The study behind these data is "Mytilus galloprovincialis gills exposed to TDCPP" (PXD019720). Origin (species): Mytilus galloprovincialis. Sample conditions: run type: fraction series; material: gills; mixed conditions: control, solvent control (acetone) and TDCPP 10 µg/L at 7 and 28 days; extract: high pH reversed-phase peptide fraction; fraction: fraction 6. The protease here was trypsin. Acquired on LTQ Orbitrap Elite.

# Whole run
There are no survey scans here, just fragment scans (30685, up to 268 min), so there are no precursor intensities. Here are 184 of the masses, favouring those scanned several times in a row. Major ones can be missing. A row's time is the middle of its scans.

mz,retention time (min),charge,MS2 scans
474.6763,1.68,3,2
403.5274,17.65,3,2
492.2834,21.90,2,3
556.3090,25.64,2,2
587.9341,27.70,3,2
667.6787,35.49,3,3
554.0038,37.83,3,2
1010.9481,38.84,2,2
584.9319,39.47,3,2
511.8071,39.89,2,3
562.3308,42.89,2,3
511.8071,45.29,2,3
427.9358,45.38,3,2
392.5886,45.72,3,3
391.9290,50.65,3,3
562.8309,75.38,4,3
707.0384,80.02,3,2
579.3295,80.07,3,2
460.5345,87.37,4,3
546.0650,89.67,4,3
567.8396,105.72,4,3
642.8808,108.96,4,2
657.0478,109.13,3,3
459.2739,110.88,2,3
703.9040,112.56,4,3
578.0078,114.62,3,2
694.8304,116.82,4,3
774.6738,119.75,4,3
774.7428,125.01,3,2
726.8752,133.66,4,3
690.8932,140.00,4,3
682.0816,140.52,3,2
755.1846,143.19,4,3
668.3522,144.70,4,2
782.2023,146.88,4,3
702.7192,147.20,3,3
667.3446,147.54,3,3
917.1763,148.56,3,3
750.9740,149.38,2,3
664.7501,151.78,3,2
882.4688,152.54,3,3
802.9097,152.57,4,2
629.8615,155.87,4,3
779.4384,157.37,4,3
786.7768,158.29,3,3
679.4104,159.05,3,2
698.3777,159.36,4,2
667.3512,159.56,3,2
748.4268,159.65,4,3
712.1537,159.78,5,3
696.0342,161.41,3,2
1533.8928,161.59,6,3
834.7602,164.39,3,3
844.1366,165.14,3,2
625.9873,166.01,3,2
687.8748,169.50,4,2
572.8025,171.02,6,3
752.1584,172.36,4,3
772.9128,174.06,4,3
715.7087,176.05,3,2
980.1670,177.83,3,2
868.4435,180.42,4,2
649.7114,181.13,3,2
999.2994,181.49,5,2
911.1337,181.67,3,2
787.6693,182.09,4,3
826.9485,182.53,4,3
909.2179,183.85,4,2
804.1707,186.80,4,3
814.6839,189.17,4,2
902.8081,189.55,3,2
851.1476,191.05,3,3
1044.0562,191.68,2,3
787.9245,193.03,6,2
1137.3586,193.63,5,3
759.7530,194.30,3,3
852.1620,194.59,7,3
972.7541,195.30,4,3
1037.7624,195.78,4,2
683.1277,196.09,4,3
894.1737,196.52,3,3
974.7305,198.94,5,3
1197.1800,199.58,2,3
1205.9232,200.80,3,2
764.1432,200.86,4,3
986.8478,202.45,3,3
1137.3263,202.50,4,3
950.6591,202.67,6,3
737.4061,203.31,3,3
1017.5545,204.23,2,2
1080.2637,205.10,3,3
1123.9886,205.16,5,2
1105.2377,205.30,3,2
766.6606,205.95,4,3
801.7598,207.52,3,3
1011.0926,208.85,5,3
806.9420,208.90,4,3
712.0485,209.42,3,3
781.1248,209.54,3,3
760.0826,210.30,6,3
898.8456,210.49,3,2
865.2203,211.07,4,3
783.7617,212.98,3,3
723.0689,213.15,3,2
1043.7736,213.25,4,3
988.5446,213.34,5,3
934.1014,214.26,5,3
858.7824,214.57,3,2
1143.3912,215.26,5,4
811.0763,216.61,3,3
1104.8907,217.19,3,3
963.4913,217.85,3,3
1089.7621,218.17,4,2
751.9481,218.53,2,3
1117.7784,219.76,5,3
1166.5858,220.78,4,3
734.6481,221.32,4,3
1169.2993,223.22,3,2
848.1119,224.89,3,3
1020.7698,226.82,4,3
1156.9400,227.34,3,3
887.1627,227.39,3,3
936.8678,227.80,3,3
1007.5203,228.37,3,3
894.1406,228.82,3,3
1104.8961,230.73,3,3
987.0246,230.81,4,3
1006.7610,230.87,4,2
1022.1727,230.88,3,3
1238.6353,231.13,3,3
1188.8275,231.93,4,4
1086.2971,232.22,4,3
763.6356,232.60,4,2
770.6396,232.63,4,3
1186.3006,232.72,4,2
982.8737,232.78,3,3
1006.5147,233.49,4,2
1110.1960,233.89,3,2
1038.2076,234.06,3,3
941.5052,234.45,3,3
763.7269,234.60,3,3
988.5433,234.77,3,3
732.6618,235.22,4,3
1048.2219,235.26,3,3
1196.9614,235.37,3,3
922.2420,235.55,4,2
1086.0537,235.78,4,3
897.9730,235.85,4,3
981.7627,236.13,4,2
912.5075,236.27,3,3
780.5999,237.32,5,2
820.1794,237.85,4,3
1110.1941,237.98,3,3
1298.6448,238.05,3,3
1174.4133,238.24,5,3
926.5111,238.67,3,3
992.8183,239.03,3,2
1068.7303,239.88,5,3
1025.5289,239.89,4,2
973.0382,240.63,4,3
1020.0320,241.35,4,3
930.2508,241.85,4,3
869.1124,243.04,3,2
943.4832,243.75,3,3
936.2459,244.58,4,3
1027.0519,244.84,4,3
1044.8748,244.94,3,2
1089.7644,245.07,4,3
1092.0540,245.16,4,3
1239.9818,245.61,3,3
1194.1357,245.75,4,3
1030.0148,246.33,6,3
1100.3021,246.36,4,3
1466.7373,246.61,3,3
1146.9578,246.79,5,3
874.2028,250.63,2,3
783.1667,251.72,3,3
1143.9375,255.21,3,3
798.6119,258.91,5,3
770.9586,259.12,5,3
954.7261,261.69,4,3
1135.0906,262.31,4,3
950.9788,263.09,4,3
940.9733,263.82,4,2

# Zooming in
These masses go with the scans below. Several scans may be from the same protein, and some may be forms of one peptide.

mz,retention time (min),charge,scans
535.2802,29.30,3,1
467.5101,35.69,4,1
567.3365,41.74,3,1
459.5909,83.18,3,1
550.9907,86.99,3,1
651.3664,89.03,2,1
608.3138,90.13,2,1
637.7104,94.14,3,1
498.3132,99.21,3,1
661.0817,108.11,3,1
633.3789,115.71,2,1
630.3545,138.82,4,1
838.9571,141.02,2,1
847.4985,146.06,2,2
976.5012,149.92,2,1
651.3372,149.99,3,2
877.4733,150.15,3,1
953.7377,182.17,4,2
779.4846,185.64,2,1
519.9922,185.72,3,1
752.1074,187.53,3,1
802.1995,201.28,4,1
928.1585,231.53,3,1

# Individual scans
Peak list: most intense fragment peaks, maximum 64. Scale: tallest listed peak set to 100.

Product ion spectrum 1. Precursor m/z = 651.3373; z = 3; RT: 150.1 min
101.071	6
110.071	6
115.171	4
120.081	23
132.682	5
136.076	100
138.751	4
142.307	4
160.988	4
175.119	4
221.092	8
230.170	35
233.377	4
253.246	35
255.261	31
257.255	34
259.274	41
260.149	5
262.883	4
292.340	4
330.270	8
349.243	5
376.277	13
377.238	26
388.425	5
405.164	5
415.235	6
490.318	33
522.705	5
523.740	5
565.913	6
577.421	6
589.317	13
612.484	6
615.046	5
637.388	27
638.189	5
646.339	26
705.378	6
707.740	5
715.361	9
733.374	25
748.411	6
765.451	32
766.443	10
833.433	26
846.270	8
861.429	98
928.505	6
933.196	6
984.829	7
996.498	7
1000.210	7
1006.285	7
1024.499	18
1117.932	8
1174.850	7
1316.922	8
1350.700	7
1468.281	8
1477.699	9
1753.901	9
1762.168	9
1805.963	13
Annotation: 101.071: imm(Q), 120.081: imm(F), 136.076: imm(Y), 221.092: YG internal, 230.170: cleaved tag, 349.243: a1, 376.277: y1, 377.238: b1, 490.318: y2, 589.317: b3, 637.388: y3, 646.339: b4, 705.378: a5, 715.361: b5-H2O, 733.374: b5, 748.411: y5-NH3, 765.451: y5, 833.433: a6, 861.429: b6, 928.505: y6, 996.498: a7, 1024.499: b7
Candidates, best first:
1. [TMT6plex]-FPDGSQYYGAFNK[TMT6plex]	99%
Source protein: MORN repeat-containing protein 4 (MGAL_10B035086, A0A8B6GRF6)

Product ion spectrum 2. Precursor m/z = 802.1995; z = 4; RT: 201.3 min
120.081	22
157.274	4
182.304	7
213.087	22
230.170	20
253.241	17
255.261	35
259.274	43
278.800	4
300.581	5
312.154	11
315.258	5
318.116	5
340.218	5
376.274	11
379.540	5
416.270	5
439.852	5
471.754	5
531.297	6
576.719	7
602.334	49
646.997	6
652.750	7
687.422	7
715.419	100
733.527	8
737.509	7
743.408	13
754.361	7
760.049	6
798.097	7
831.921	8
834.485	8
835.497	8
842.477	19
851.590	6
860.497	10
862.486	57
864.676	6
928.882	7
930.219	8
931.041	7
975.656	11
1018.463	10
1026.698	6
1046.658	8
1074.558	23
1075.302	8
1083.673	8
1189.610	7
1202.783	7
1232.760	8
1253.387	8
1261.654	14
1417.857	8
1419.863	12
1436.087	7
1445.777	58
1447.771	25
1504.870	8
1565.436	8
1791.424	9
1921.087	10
Annotation: 120.081: imm(F), 230.170: cleaved tag, 312.154: PDV internal, 376.274: y1, 416.270: a2, 531.297: b3, 602.334: b4, 687.422: a5, 715.419: b5, 733.527: y2, 834.485: a6, 862.486: b6, 975.656: y4, 1074.558: b8, 1202.783: y6
Candidates, best first:
1. [TMT6plex]-DVSALFPDVVNC[Carbamidomethyl]IQTDNLELK[TMT6plex]K[TMT6plex]	90%
Source protein: AP-1 complex subunit beta-1 (MGAL_10B027472, A0A8B6DB68)

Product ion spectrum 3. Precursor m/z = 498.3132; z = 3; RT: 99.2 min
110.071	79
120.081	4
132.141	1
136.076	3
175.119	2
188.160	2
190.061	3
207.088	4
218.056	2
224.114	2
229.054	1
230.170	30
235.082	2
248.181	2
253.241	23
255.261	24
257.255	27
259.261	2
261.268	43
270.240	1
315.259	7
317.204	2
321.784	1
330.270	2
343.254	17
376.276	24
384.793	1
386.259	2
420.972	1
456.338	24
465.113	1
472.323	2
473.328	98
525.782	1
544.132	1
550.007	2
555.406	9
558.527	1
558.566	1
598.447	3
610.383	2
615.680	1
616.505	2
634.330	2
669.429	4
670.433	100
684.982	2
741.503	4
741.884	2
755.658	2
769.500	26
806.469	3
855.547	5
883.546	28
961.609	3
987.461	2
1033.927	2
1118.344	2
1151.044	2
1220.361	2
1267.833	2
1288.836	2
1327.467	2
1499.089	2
Annotation: 110.071: imm(H), 230.170: cleaved tag, 315.259: a1, 343.254: b1, 376.276: y1, 456.338: b2, 473.328: y2, 555.406: b3, 610.383: y3, 670.433: b4, 741.503: a5, 769.500: b5, 806.469: y5-NH3, 855.547: a6, 883.546: b6
Candidates, best first:
1. [TMT6plex]-LLVDVNHPK[TMT6plex]	99%
Source protein: DNA-directed RNA polymerase subunit (MGAL_10B044022, A0A8B6E6U3)

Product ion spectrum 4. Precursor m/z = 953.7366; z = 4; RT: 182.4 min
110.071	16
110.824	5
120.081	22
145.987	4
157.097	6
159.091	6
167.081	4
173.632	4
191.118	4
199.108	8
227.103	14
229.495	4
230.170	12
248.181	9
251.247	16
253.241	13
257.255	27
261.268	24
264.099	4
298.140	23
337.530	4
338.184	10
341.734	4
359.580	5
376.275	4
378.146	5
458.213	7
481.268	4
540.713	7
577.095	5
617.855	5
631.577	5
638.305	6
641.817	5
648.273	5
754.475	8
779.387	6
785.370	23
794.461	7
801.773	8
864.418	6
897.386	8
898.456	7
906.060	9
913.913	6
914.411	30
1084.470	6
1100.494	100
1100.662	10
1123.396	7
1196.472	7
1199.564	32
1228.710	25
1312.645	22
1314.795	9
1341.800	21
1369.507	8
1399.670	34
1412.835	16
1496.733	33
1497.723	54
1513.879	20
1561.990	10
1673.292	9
Annotation: 110.071: imm(H), 120.081: imm(F), 159.091: imm(W), 199.108: TP internal, 227.103: PE internal, 230.170: cleaved tag, 298.140: PEA internal, 338.184: y2, 458.213: y3-NH3, 638.305: y4, 785.370: y5, 897.386: y6-NH3, 914.411: y6, 1100.494: y7, 1100.662: b5, 1199.564: y8, 1228.710: b6, 1312.645: y9, 1341.800: b7, 1399.670: y10, 1412.835: b8, 1496.733: y11, 1513.879: b9
Candidates, best first:
1. [TMT6plex]-K[TMT6plex]WQAQQLATPEAFEDNPSLVWEFYHYR	99%
Source protein: NAD-dependent protein deacylase (MGAL_10B020196, A0A8B6D7Z2)

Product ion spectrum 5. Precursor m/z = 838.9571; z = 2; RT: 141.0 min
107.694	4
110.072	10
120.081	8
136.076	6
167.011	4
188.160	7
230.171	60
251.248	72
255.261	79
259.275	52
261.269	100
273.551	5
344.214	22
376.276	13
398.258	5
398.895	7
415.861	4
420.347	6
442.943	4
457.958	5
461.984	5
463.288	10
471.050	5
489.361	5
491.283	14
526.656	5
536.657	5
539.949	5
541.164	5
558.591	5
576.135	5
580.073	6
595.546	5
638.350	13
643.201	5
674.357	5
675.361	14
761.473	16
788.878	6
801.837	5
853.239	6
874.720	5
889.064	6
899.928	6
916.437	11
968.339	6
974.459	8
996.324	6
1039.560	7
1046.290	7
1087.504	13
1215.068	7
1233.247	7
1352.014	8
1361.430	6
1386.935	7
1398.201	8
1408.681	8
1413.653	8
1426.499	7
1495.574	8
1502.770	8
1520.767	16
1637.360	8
Annotation: 120.081: imm(F), 136.076: imm(Y), 230.171: cleaved tag, 344.214: b1, 376.276: y1, 463.288: a2, 489.361: y2, 491.283: b2, 638.350: b3, 761.473: y5, 916.437: b5, 1039.560: y7, 1087.504: b7
Candidates, best first:
1. [TMT6plex]-NFFYDGNTLK[TMT6plex]	99%
Source protein: Uncharacterized protein (MGAL_10B075831, A0A8B6FBQ4)

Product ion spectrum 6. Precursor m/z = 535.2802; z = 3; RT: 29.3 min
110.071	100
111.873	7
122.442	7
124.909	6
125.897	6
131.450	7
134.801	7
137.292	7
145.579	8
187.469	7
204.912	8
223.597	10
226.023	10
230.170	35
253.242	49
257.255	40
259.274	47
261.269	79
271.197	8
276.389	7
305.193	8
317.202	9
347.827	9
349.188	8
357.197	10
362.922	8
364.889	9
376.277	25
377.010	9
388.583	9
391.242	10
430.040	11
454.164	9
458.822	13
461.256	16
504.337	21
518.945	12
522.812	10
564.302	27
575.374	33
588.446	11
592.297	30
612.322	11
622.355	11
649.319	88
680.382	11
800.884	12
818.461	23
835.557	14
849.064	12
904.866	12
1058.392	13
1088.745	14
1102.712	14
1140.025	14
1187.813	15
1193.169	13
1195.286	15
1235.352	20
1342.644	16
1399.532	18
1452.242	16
Annotation: 110.071: imm(H), 230.170: cleaved tag, 317.202: b1, 376.277: y1, 461.256: b3, 504.337: y2, 564.302: a4, 575.374: y3, 592.297: b4, 649.319: b5, 818.461: y5
Candidates, best first:
1. [TMT6plex]-SSGMGHDQAQK[TMT6plex]	99%
Source protein: Ellis van creveld syndrome protein 2 (MGAL_10B006816, A0A8B6GQZ4)

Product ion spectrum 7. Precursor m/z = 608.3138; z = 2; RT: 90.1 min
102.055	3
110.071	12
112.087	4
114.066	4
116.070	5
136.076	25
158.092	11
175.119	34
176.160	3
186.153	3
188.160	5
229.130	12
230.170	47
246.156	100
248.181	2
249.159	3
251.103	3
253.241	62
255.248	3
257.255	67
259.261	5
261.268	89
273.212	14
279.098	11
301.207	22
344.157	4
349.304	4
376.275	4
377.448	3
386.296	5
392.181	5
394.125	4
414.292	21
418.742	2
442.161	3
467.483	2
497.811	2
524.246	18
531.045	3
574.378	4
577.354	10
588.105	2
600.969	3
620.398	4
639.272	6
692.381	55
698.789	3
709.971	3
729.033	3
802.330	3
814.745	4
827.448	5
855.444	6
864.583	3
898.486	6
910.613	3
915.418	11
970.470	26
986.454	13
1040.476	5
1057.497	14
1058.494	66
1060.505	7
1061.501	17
Annotation: 112.087: imm(R-NH3), 136.076: imm(Y), 158.092: y1-NH3, 175.119: y1, 229.130: y2-NH3, 230.170: cleaved tag, 246.156: y2, 251.103: YD-CO internal, 273.212: a1, 279.098: YD internal, 301.207: b1, 344.157: y3-NH3, 386.296: a2, 392.181: LYD internal, 394.125: DYD internal, 414.292: b2, 442.161: YDY internal, 524.246: y4, 577.354: b3, 639.272: y5, 692.381: b4, 802.330: y6, 827.448: a5, 855.444: b5, 915.418: y7, 970.470: b6
Candidates, best first:
1. [TMT6plex]-ALYDYDAR	99%
Source protein: Uncharacterized protein (MGAL_10B078685, A0A8B6CQW2)

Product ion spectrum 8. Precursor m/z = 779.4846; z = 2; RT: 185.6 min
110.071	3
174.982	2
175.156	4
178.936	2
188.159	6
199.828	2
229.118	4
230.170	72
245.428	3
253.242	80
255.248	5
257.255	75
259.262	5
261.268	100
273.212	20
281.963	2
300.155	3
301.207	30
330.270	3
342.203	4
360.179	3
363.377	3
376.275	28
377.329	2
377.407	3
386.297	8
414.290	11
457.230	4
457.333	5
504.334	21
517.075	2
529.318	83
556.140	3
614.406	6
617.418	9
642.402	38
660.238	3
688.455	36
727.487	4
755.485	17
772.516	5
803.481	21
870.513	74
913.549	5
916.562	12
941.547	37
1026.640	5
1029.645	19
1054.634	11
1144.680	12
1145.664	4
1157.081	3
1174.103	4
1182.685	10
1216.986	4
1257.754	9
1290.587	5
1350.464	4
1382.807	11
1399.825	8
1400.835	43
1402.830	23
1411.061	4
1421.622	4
Annotation: 229.118: ID internal, 230.170: cleaved tag, 273.212: a1, 300.155: LDA internal, 301.207: b1, 342.203: IDL internal, 376.275: y1, 386.297: a2, 414.290: b2, 457.230: DLLD internal, 504.334: y2, 529.318: b3, 614.406: a4, 617.418: y3, 642.402: b4, 688.455: y4, 727.487: a5, 755.485: b5, 803.481: y5, 870.513: b6, 913.549: a7, 916.562: y6, 941.547: b7, 1026.640: a8, 1029.645: y7, 1054.634: b8, 1144.680: y8, 1182.685: b9, 1257.754: y9
Candidates, best first:
1. [TMT6plex]-AIDLLDALQK[TMT6plex]	99%
Source protein: Protein lin-7 homolog (MGAL_10B090733, A0A8B6GKF6)

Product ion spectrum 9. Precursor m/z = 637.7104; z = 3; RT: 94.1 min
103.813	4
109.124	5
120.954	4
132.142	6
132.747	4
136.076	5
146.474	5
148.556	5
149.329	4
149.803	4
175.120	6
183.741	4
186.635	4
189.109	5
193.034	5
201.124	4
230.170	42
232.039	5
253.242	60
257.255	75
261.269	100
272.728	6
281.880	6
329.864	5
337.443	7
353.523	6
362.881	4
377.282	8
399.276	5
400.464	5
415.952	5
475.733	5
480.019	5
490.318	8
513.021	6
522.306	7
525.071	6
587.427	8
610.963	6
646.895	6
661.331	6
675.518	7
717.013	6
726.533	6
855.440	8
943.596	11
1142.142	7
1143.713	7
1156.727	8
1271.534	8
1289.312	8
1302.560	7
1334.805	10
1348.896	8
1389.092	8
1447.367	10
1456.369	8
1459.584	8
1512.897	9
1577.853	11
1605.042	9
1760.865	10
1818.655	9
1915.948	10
Annotation: 136.076: imm(Y), 230.170: cleaved tag, 490.318: y2, 587.427: b1, 855.440: y5, 943.596: b4, 1143.713: b6
Candidates, best first:
1. [TMT6plex]-K[TMT6plex]LNELSYDK[TMT6plex]N	65%
2. none of these	35%
Source protein: Uncharacterized protein (MGAL_10B005390, A0A8B6EH03), if the peptide is right

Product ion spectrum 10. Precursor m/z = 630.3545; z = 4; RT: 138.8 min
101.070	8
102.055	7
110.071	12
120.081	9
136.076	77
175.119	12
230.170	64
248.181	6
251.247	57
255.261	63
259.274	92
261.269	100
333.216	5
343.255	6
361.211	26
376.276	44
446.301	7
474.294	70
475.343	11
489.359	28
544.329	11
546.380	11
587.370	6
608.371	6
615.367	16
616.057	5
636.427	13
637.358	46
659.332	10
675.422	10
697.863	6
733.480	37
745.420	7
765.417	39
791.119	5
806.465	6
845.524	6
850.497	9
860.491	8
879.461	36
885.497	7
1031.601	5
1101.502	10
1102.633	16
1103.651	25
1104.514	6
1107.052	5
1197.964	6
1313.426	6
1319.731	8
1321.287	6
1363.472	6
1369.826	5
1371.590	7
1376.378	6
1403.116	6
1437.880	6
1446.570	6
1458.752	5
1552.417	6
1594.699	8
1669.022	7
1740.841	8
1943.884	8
Annotation: 101.070: imm(Q), 102.055: imm(E), 120.081: imm(F), 136.076: imm(Y), 230.170: cleaved tag, 333.216: a1, 361.211: b1, 376.276: y1, 446.301: a2, 474.294: b2, 489.359: y2, 544.329: GK[TMT6plex]E internal, 615.367: EAGK[TMT6plex] internal, 636.427: y3, 637.358: b3, 733.480: y4, 765.417: b4, 879.461: b5
Candidates, best first:
1. [TMT6plex]-MIYQNYEAGK[TMT6plex]EPFIK[TMT6plex]	99%
Source protein: glutathione transferase (MGAL_10B017881, A0A8B6DSG8)

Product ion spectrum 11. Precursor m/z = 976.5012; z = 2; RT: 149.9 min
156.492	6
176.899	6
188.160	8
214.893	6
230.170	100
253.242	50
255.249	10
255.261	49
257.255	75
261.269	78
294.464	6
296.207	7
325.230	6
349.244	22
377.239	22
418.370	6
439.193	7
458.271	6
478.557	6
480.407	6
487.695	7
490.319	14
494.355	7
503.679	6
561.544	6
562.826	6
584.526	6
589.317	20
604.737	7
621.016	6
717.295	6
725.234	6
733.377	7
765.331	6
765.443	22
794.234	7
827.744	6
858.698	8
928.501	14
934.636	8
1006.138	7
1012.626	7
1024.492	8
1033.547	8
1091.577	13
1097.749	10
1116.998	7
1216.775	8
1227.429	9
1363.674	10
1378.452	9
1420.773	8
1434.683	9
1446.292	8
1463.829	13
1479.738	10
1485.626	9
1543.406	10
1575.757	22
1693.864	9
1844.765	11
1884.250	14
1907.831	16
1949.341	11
Same neutral mass as scan 1, in a different charge state and at about the same time. Shared peaks include scan 1's b1, b3, b5, b7, y2, y5 and y6.
Annotation: 230.170: cleaved tag, 349.244: a1, 377.239: b1, 490.319: y2, 589.317: b3, 733.377: b5, 765.443: y5, 928.501: y6, 1024.492: b7, 1091.577: y7, 1363.674: y10, 1575.757: y12
Candidates, best first:
1. [TMT6plex]-FPDGSQYYGAFNK[TMT6plex]	99%
Source protein: MORN repeat-containing protein 4 (MGAL_10B035086, A0A8B6GRF6)

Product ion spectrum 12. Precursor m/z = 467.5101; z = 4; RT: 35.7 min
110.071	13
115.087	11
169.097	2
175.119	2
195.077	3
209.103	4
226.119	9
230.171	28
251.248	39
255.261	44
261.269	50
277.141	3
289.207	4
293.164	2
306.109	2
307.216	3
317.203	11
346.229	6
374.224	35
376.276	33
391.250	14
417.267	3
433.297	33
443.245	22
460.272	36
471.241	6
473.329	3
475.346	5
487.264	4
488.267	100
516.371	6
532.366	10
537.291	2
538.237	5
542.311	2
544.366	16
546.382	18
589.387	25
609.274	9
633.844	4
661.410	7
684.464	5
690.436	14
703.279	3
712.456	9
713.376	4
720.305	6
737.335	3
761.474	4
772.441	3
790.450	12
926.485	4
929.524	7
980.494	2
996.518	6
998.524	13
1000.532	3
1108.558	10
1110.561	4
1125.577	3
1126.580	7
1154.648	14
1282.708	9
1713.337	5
Annotation: 110.071: imm(H), 209.103: AH internal, 226.119: PQ internal, 230.171: cleaved tag, 289.207: a1, 317.203: b1, 346.229: a2, 374.224: b2, 376.276: y1, 433.297: y2, 460.272: a3, 471.241: b3-NH3, 488.267: b3, 538.237: HRED internal, 542.311: y7²⁺, 546.382: y3, 661.410: y4, 713.376: b5, 772.441: y5-H2O, 790.450: y5, 929.524: y6-NH3, 1154.648: y8, 1282.708: y9
Candidates, best first:
1. [TMT6plex]-SGNPQAHREDLGK[TMT6plex]	99%
Source protein: Pericentriolar material 1 protein (MGAL_10B075933, A0A8B6DK06)

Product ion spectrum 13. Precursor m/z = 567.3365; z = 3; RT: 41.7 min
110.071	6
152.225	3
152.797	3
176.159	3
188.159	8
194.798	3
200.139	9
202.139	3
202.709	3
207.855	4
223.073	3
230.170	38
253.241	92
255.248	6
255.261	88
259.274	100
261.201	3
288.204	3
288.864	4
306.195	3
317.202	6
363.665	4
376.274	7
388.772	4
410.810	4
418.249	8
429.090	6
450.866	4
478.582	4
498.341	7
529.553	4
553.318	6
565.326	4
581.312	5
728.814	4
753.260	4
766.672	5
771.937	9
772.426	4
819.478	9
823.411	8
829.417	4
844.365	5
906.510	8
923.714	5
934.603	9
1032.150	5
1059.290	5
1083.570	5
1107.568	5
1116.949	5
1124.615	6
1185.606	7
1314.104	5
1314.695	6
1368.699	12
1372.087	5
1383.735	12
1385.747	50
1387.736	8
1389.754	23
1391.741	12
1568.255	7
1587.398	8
Annotation: 230.170: cleaved tag, 317.202: b1, 376.274: y1, 418.249: b2, 553.318: a3, 581.312: b3, 823.411: b6, 934.603: y5
Candidates, best first:
1. [TMT6plex]-STYGQGSGK[TMT6plex]K[TMT6plex]	80%
2. none of these	20%
Source protein: Pericentriolar material 1 protein (MGAL_10B075933, A0A8B6DK06), if the peptide is right

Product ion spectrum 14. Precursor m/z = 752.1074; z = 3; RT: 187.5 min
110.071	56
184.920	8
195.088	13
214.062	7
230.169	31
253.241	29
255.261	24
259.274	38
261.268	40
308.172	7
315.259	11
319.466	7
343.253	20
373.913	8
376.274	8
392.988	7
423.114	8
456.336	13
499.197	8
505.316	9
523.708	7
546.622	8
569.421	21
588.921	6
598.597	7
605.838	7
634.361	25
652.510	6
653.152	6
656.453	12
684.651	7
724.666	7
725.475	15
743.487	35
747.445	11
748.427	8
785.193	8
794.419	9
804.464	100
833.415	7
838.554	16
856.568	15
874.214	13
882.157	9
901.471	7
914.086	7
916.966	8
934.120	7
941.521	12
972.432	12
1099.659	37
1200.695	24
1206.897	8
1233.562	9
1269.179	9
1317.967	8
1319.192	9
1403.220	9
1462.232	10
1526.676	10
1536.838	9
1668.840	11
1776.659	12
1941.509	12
Annotation: 110.071: imm(H), 195.088: HG internal, 230.169: cleaved tag, 308.172: LHG internal, 315.259: a1, 343.253: b1, 376.274: y1, 456.336: b2, 505.316: y2, 569.421: b3, 634.361: y3, 656.453: b4, 725.475: b5-H2O, 743.487: b5, 747.445: y4, 804.464: y5, 838.554: b6-H2O, 856.568: b6, 941.521: y6, 1099.659: b8, 1200.695: b9, 1668.840: y13-NH3
Candidates, best first:
1. [TMT6plex]-ILISSLQDTLHGIEEK[TMT6plex]	99%
Source protein: FYVE-type domain-containing protein (MGAL_10B092344, A0A8B6BXM3)

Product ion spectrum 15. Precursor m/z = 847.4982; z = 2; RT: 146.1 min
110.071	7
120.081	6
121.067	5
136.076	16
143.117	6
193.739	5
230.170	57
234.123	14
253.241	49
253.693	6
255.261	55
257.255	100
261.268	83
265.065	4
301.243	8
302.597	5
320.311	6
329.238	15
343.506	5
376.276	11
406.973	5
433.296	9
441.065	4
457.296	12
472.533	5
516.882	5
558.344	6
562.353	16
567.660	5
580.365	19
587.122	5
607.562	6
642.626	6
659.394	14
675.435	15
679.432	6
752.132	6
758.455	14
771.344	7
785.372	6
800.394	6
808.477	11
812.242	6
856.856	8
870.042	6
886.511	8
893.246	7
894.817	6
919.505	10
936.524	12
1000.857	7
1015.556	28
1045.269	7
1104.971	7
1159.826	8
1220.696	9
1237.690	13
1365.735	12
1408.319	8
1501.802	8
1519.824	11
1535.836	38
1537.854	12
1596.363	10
Annotation: 120.081: imm(F), 230.170: cleaved tag, 301.243: a1, 329.238: b1, 376.276: y1, 433.296: y2, 457.296: b2, 558.344: b3, 562.353: y3-H2O, 580.365: y3, 659.394: b4, 679.432: y4, 758.455: b5, 808.477: y5, 886.511: b6, 919.505: y6-NH3, 936.524: y6, 1015.556: b7, 1237.690: y9, 1365.735: y10
Candidates, best first:
1. [TMT6plex]-VQTTVQEVFGK[TMT6plex]	99%
Source protein: Molecular chaperone DnaK (MGAL_10B029984, A0A8B6FW92)

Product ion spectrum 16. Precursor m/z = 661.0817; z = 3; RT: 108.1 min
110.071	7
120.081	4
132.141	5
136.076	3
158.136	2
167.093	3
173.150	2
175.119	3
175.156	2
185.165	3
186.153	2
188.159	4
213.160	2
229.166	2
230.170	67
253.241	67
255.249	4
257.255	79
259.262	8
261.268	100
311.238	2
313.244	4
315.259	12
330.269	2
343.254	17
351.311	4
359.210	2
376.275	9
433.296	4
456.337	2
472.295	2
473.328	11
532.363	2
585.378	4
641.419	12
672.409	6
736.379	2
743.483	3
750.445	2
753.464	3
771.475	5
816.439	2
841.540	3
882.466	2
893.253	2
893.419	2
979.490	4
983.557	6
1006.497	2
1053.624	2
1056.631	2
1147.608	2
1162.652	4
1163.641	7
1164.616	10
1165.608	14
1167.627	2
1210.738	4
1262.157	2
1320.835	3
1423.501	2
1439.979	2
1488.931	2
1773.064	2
Annotation: 230.170: cleaved tag, 315.259: a1, 343.254: b1, 376.275: y1, 456.337: b2, 473.328: y2, 585.378: b3, 641.419: y4, 672.409: b4, 743.483: a5, 753.464: b5-H2O, 771.475: b5, 983.557: b7, 1210.738: y7
Candidates, best first:
1. [TMT6plex]-IIESVPDK[TMT6plex]PAPK[TMT6plex]	99%
Source protein: Leucine-rich repeat-containing protein 16 (MGAL_10B003826, A0A8B6BI20)

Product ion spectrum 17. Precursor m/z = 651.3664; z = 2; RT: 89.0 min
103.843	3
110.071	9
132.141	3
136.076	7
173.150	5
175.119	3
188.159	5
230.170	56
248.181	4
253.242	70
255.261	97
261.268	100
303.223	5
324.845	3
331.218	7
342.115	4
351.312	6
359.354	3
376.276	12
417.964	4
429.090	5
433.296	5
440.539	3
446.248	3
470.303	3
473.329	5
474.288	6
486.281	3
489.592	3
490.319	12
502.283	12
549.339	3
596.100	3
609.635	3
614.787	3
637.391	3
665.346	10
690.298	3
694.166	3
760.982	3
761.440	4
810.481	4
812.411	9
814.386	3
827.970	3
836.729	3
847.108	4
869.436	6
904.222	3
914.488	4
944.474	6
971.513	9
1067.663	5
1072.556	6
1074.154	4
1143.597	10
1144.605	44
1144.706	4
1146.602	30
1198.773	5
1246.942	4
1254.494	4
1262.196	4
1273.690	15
Annotation: 136.076: imm(Y), 230.170: cleaved tag, 303.223: a1, 331.218: b1, 376.276: y1, 433.296: y2, 474.288: a3, 490.319: y3, 502.283: b3, 637.391: y4, 665.346: b4, 812.411: b5, 869.436: b6, 914.488: y6, 971.513: y7
Candidates, best first:
1. [TMT6plex]-TGNYFGGK[TMT6plex]	99%
Source protein: Novel STAND NTPase 3 domain-containing protein (MGAL_10B011578, A0A8B6DXU5)

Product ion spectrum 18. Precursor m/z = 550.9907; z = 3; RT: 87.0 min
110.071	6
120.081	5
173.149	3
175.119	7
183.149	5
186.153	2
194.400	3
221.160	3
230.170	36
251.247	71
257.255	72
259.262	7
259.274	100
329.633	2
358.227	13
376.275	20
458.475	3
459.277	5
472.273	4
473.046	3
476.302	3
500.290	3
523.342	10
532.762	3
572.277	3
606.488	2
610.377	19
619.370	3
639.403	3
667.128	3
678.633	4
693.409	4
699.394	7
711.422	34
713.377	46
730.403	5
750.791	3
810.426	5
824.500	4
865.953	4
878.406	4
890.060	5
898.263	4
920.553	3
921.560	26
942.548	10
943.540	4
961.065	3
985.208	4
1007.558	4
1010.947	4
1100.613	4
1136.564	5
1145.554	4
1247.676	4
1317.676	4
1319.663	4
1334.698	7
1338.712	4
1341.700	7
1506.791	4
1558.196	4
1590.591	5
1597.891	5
Annotation: 120.081: imm(F), 230.170: cleaved tag, 358.227: b1, 376.275: y1, 459.277: b2, 523.342: y2, 610.377: y3, 693.409: y4-H2O, 711.422: y4, 713.377: b4-NH3, 730.403: b4, 810.426: b5-NH3, 824.500: y5, 921.560: y6
Candidates, best first:
1. [TMT6plex]-QTRDPITSFK[TMT6plex]	99%
Source protein: Pyruvate dehydrogenase E1 component subunit alpha (MGAL_10B090288, A0A8B6BVX9)

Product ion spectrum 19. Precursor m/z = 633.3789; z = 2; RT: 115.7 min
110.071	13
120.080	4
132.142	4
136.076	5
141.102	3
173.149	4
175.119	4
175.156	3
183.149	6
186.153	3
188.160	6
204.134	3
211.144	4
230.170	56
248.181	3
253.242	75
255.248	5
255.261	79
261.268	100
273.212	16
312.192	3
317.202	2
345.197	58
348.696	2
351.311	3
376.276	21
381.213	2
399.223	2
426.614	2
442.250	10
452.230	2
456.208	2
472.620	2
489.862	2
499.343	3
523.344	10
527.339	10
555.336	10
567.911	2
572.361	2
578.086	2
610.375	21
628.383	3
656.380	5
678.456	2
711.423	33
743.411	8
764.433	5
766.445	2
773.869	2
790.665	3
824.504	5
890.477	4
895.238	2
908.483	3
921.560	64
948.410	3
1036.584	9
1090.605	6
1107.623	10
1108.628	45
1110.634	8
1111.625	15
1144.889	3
Compared with scan 18, this peptide measures about 385.21 Da lighter. Recurring here: that scan's y1, y2, y3, y4, y5 and y6. Moved by the same mass: that scan's b4 to 345.197 (b1 here).
Annotation: 120.080: imm(F), 230.170: cleaved tag, 312.192: PIT internal, 317.202: a1, 345.197: b1, 376.276: y1, 399.223: PITS internal, 442.250: b2, 523.344: y2, 527.339: a3, 555.336: b3, 610.375: y3, 628.383: a4, 656.380: b4, 711.423: y4, 743.411: b5, 824.504: y5, 890.477: b6, 921.560: y6
Candidates, best first:
1. [TMT6plex]-DPITSFK[TMT6plex]	99%
Source protein: Pyruvate dehydrogenase E1 component subunit alpha (MGAL_10B090288, A0A8B6BVX9)

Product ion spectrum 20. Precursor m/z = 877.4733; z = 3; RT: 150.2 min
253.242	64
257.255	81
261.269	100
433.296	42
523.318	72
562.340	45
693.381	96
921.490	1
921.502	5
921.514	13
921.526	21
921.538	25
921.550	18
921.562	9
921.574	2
Annotation: 433.296: y2, 523.318: b3, 562.340: y3, 693.381: y4, 921.538: b7
Candidates, best first:
1. [TMT6plex]-GHVIGIDLGTTNSC[Carbamidomethyl]VAIMEGK[TMT6plex]	90%
Source protein: Molecular chaperone DnaK (MGAL_10B029984, A0A8B6FW92)

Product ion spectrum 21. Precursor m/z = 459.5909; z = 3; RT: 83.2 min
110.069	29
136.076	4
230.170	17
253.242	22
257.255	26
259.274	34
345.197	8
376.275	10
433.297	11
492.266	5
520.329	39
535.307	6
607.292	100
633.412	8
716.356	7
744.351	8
Annotation: 230.170: cleaved tag, 345.197: b1, 376.275: y1, 433.297: y2, 492.266: b2, 520.329: y3, 607.292: b3, 633.412: y4, 716.356: a4, 744.351: b4
Candidates, best first:
1. [TMT6plex]-DFDHLSGK[TMT6plex]	99%
Source protein: Leucine-rich repeat-containing protein 16 (MGAL_10B003826, A0A8B6BI20)

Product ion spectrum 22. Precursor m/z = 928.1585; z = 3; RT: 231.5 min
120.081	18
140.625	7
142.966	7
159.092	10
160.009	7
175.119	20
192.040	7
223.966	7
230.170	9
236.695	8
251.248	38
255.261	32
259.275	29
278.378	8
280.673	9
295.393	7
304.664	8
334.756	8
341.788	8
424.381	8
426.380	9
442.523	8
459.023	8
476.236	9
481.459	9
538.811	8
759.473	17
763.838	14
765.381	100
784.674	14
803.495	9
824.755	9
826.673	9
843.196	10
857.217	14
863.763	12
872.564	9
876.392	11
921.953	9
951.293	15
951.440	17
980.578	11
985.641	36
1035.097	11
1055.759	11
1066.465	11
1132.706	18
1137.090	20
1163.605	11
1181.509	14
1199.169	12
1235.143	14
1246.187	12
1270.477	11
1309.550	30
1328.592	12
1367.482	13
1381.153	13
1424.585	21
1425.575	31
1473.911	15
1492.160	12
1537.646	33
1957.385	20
Annotation: 120.081: imm(F), 159.092: imm(W), 175.119: y1, 230.170: cleaved tag, 476.236: y7²⁺, 759.473: b3, 765.381: y5, 872.564: b4, 951.440: y7, 985.641: b5, 1066.465: y8, 1132.706: b6, 1309.550: y10, 1424.585: y11, 1473.911: b9, 1537.646: y12
Candidates, best first:
1. [TMT6plex]-K[TMT6plex]GDLLFLLDENDADWWFAR	99%
Source protein: Uncharacterized protein (MGAL_10B078685, A0A8B6CQW2)

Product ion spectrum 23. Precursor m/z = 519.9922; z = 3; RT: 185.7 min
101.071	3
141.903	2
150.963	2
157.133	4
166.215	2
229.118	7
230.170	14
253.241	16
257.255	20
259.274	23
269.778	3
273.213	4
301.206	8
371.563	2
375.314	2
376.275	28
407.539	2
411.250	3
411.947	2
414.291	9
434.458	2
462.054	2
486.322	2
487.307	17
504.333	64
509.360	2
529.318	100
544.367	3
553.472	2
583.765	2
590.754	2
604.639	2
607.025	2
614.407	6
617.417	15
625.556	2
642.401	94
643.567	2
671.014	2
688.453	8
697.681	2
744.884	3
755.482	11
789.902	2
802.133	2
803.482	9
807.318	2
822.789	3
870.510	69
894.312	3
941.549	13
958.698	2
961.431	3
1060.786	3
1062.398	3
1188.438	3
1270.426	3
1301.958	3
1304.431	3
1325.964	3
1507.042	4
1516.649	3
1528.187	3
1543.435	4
The same neutral mass as scan 8, in a different charge state and at about the same time. The peaks in common include that scan's b5, b6, b7, y1, y2, y3, y4 and y5.
Annotation: 101.071: imm(Q), 229.118: ID internal, 230.170: cleaved tag, 273.213: a1, 301.206: b1, 376.275: y1, 414.291: b2, 486.322: y2-H2O, 487.307: y2-NH3, 504.333: y2, 529.318: b3, 614.407: a4, 617.417: y3, 642.401: b4, 688.453: y4, 755.482: b5, 803.482: y5, 870.510: b6, 941.549: b7
Candidates, best first:
1. [TMT6plex]-AIDLLDALQK[TMT6plex]	99%
Source protein: Protein lin-7 homolog (MGAL_10B090733, A0A8B6GKF6)

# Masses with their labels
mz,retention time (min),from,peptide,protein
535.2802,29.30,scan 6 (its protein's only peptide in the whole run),[TMT6plex]-SSGMGHDQAQK[TMT6plex],Ellis van creveld syndrome protein 2 (A0A8B6GQZ4) (rests on one peptide)
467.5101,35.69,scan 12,[TMT6plex]-SGNPQAHREDLGK[TMT6plex],Pericentriolar material 1 protein (A0A8B6DK06)
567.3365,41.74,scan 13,[TMT6plex]-STYGQGSGK[TMT6plex]K[TMT6plex] (uncertain),"Pericentriolar material 1 protein (A0A8B6DK06), if the peptide is right"
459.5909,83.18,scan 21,[TMT6plex]-DFDHLSGK[TMT6plex],Leucine-rich repeat-containing protein 16 (A0A8B6BI20)
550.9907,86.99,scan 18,[TMT6plex]-QTRDPITSFK[TMT6plex],Pyruvate dehydrogenase E1 component subunit alpha (A0A8B6BVX9)
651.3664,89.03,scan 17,[TMT6plex]-TGNYFGGK[TMT6plex],Novel STAND NTPase 3 domain-containing protein (A0A8B6DXU5)
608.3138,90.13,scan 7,[TMT6plex]-ALYDYDAR,Uncharacterized protein (A0A8B6CQW2)
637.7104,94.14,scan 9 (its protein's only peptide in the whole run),[TMT6plex]-K[TMT6plex]LNELSYDK[TMT6plex]N (uncertain),"Uncharacterized protein (A0A8B6EH03), if the peptide is right (rests on one peptide)"
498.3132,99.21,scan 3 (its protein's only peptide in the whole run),[TMT6plex]-LLVDVNHPK[TMT6plex],DNA-directed RNA polymerase subunit (A0A8B6E6U3) (rests on one peptide)
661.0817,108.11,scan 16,[TMT6plex]-IIESVPDK[TMT6plex]PAPK[TMT6plex],Leucine-rich repeat-containing protein 16 (A0A8B6BI20)
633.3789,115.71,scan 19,[TMT6plex]-DPITSFK[TMT6plex],Pyruvate dehydrogenase E1 component subunit alpha (A0A8B6BVX9)
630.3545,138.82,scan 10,[TMT6plex]-MIYQNYEAGK[TMT6plex]EPFIK[TMT6plex],glutathione transferase (A0A8B6DSG8)
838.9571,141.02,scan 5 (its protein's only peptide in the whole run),[TMT6plex]-NFFYDGNTLK[TMT6plex],Uncharacterized protein (A0A8B6FBQ4) (rests on one peptide)
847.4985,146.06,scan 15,[TMT6plex]-VQTTVQEVFGK[TMT6plex],Molecular chaperone DnaK (A0A8B6FW92)
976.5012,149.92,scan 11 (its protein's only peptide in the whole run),[TMT6plex]-FPDGSQYYGAFNK[TMT6plex],MORN repeat-containing protein 4 (A0A8B6GRF6) (rests on one peptide)
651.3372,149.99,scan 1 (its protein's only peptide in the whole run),[TMT6plex]-FPDGSQYYGAFNK[TMT6plex],MORN repeat-containing protein 4 (A0A8B6GRF6) (rests on one peptide)
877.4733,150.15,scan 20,[TMT6plex]-GHVIGIDLGTTNSC[Carbamidomethyl]VAIMEGK[TMT6plex],Molecular chaperone DnaK (A0A8B6FW92)
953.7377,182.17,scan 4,[TMT6plex]-K[TMT6plex]WQAQQLATPEAFEDNPSLVWEFYHYR,NAD-dependent protein deacylase (A0A8B6D7Z2)
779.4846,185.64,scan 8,[TMT6plex]-AIDLLDALQK[TMT6plex],Protein lin-7 homolog (A0A8B6GKF6)
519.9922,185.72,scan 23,[TMT6plex]-AIDLLDALQK[TMT6plex],Protein lin-7 homolog (A0A8B6GKF6)
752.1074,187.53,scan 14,[TMT6plex]-ILISSLQDTLHGIEEK[TMT6plex],FYVE-type domain-containing protein (A0A8B6BXM3)
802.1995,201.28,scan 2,[TMT6plex]-DVSALFPDVVNC[Carbamidomethyl]IQTDNLELK[TMT6plex]K[TMT6plex],AP-1 complex subunit beta-1 (A0A8B6DB68)
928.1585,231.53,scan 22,[TMT6plex]-K[TMT6plex]GDLLFLLDENDADWWFAR,Uncharacterized protein (A0A8B6CQW2)

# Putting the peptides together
- Scans 7 and 22: 2 peptides of Uncharacterized protein (MGAL_10B078685, A0A8B6CQW2). These scans cover residues 63-70 and 79-97 of its 161 residues.
- Scans 15 and 20: 2 peptides of Molecular chaperone DnaK (MGAL_10B029984, A0A8B6FW92). These scans cover residues 51-71 and 393-403 of its 695 residues.
- Scans 16 and 21: 2 peptides of Leucine-rich repeat-containing protein 16 (MGAL_10B003826, A0A8B6BI20). These scans cover residues 211-218 and 1030-1041 of its 1574 residues.
- Scans 18 and 19: 2 peptides of Pyruvate dehydrogenase E1 component subunit alpha (MGAL_10B090288, A0A8B6BVX9). These scans cover residues 306-315 of its 384 residues.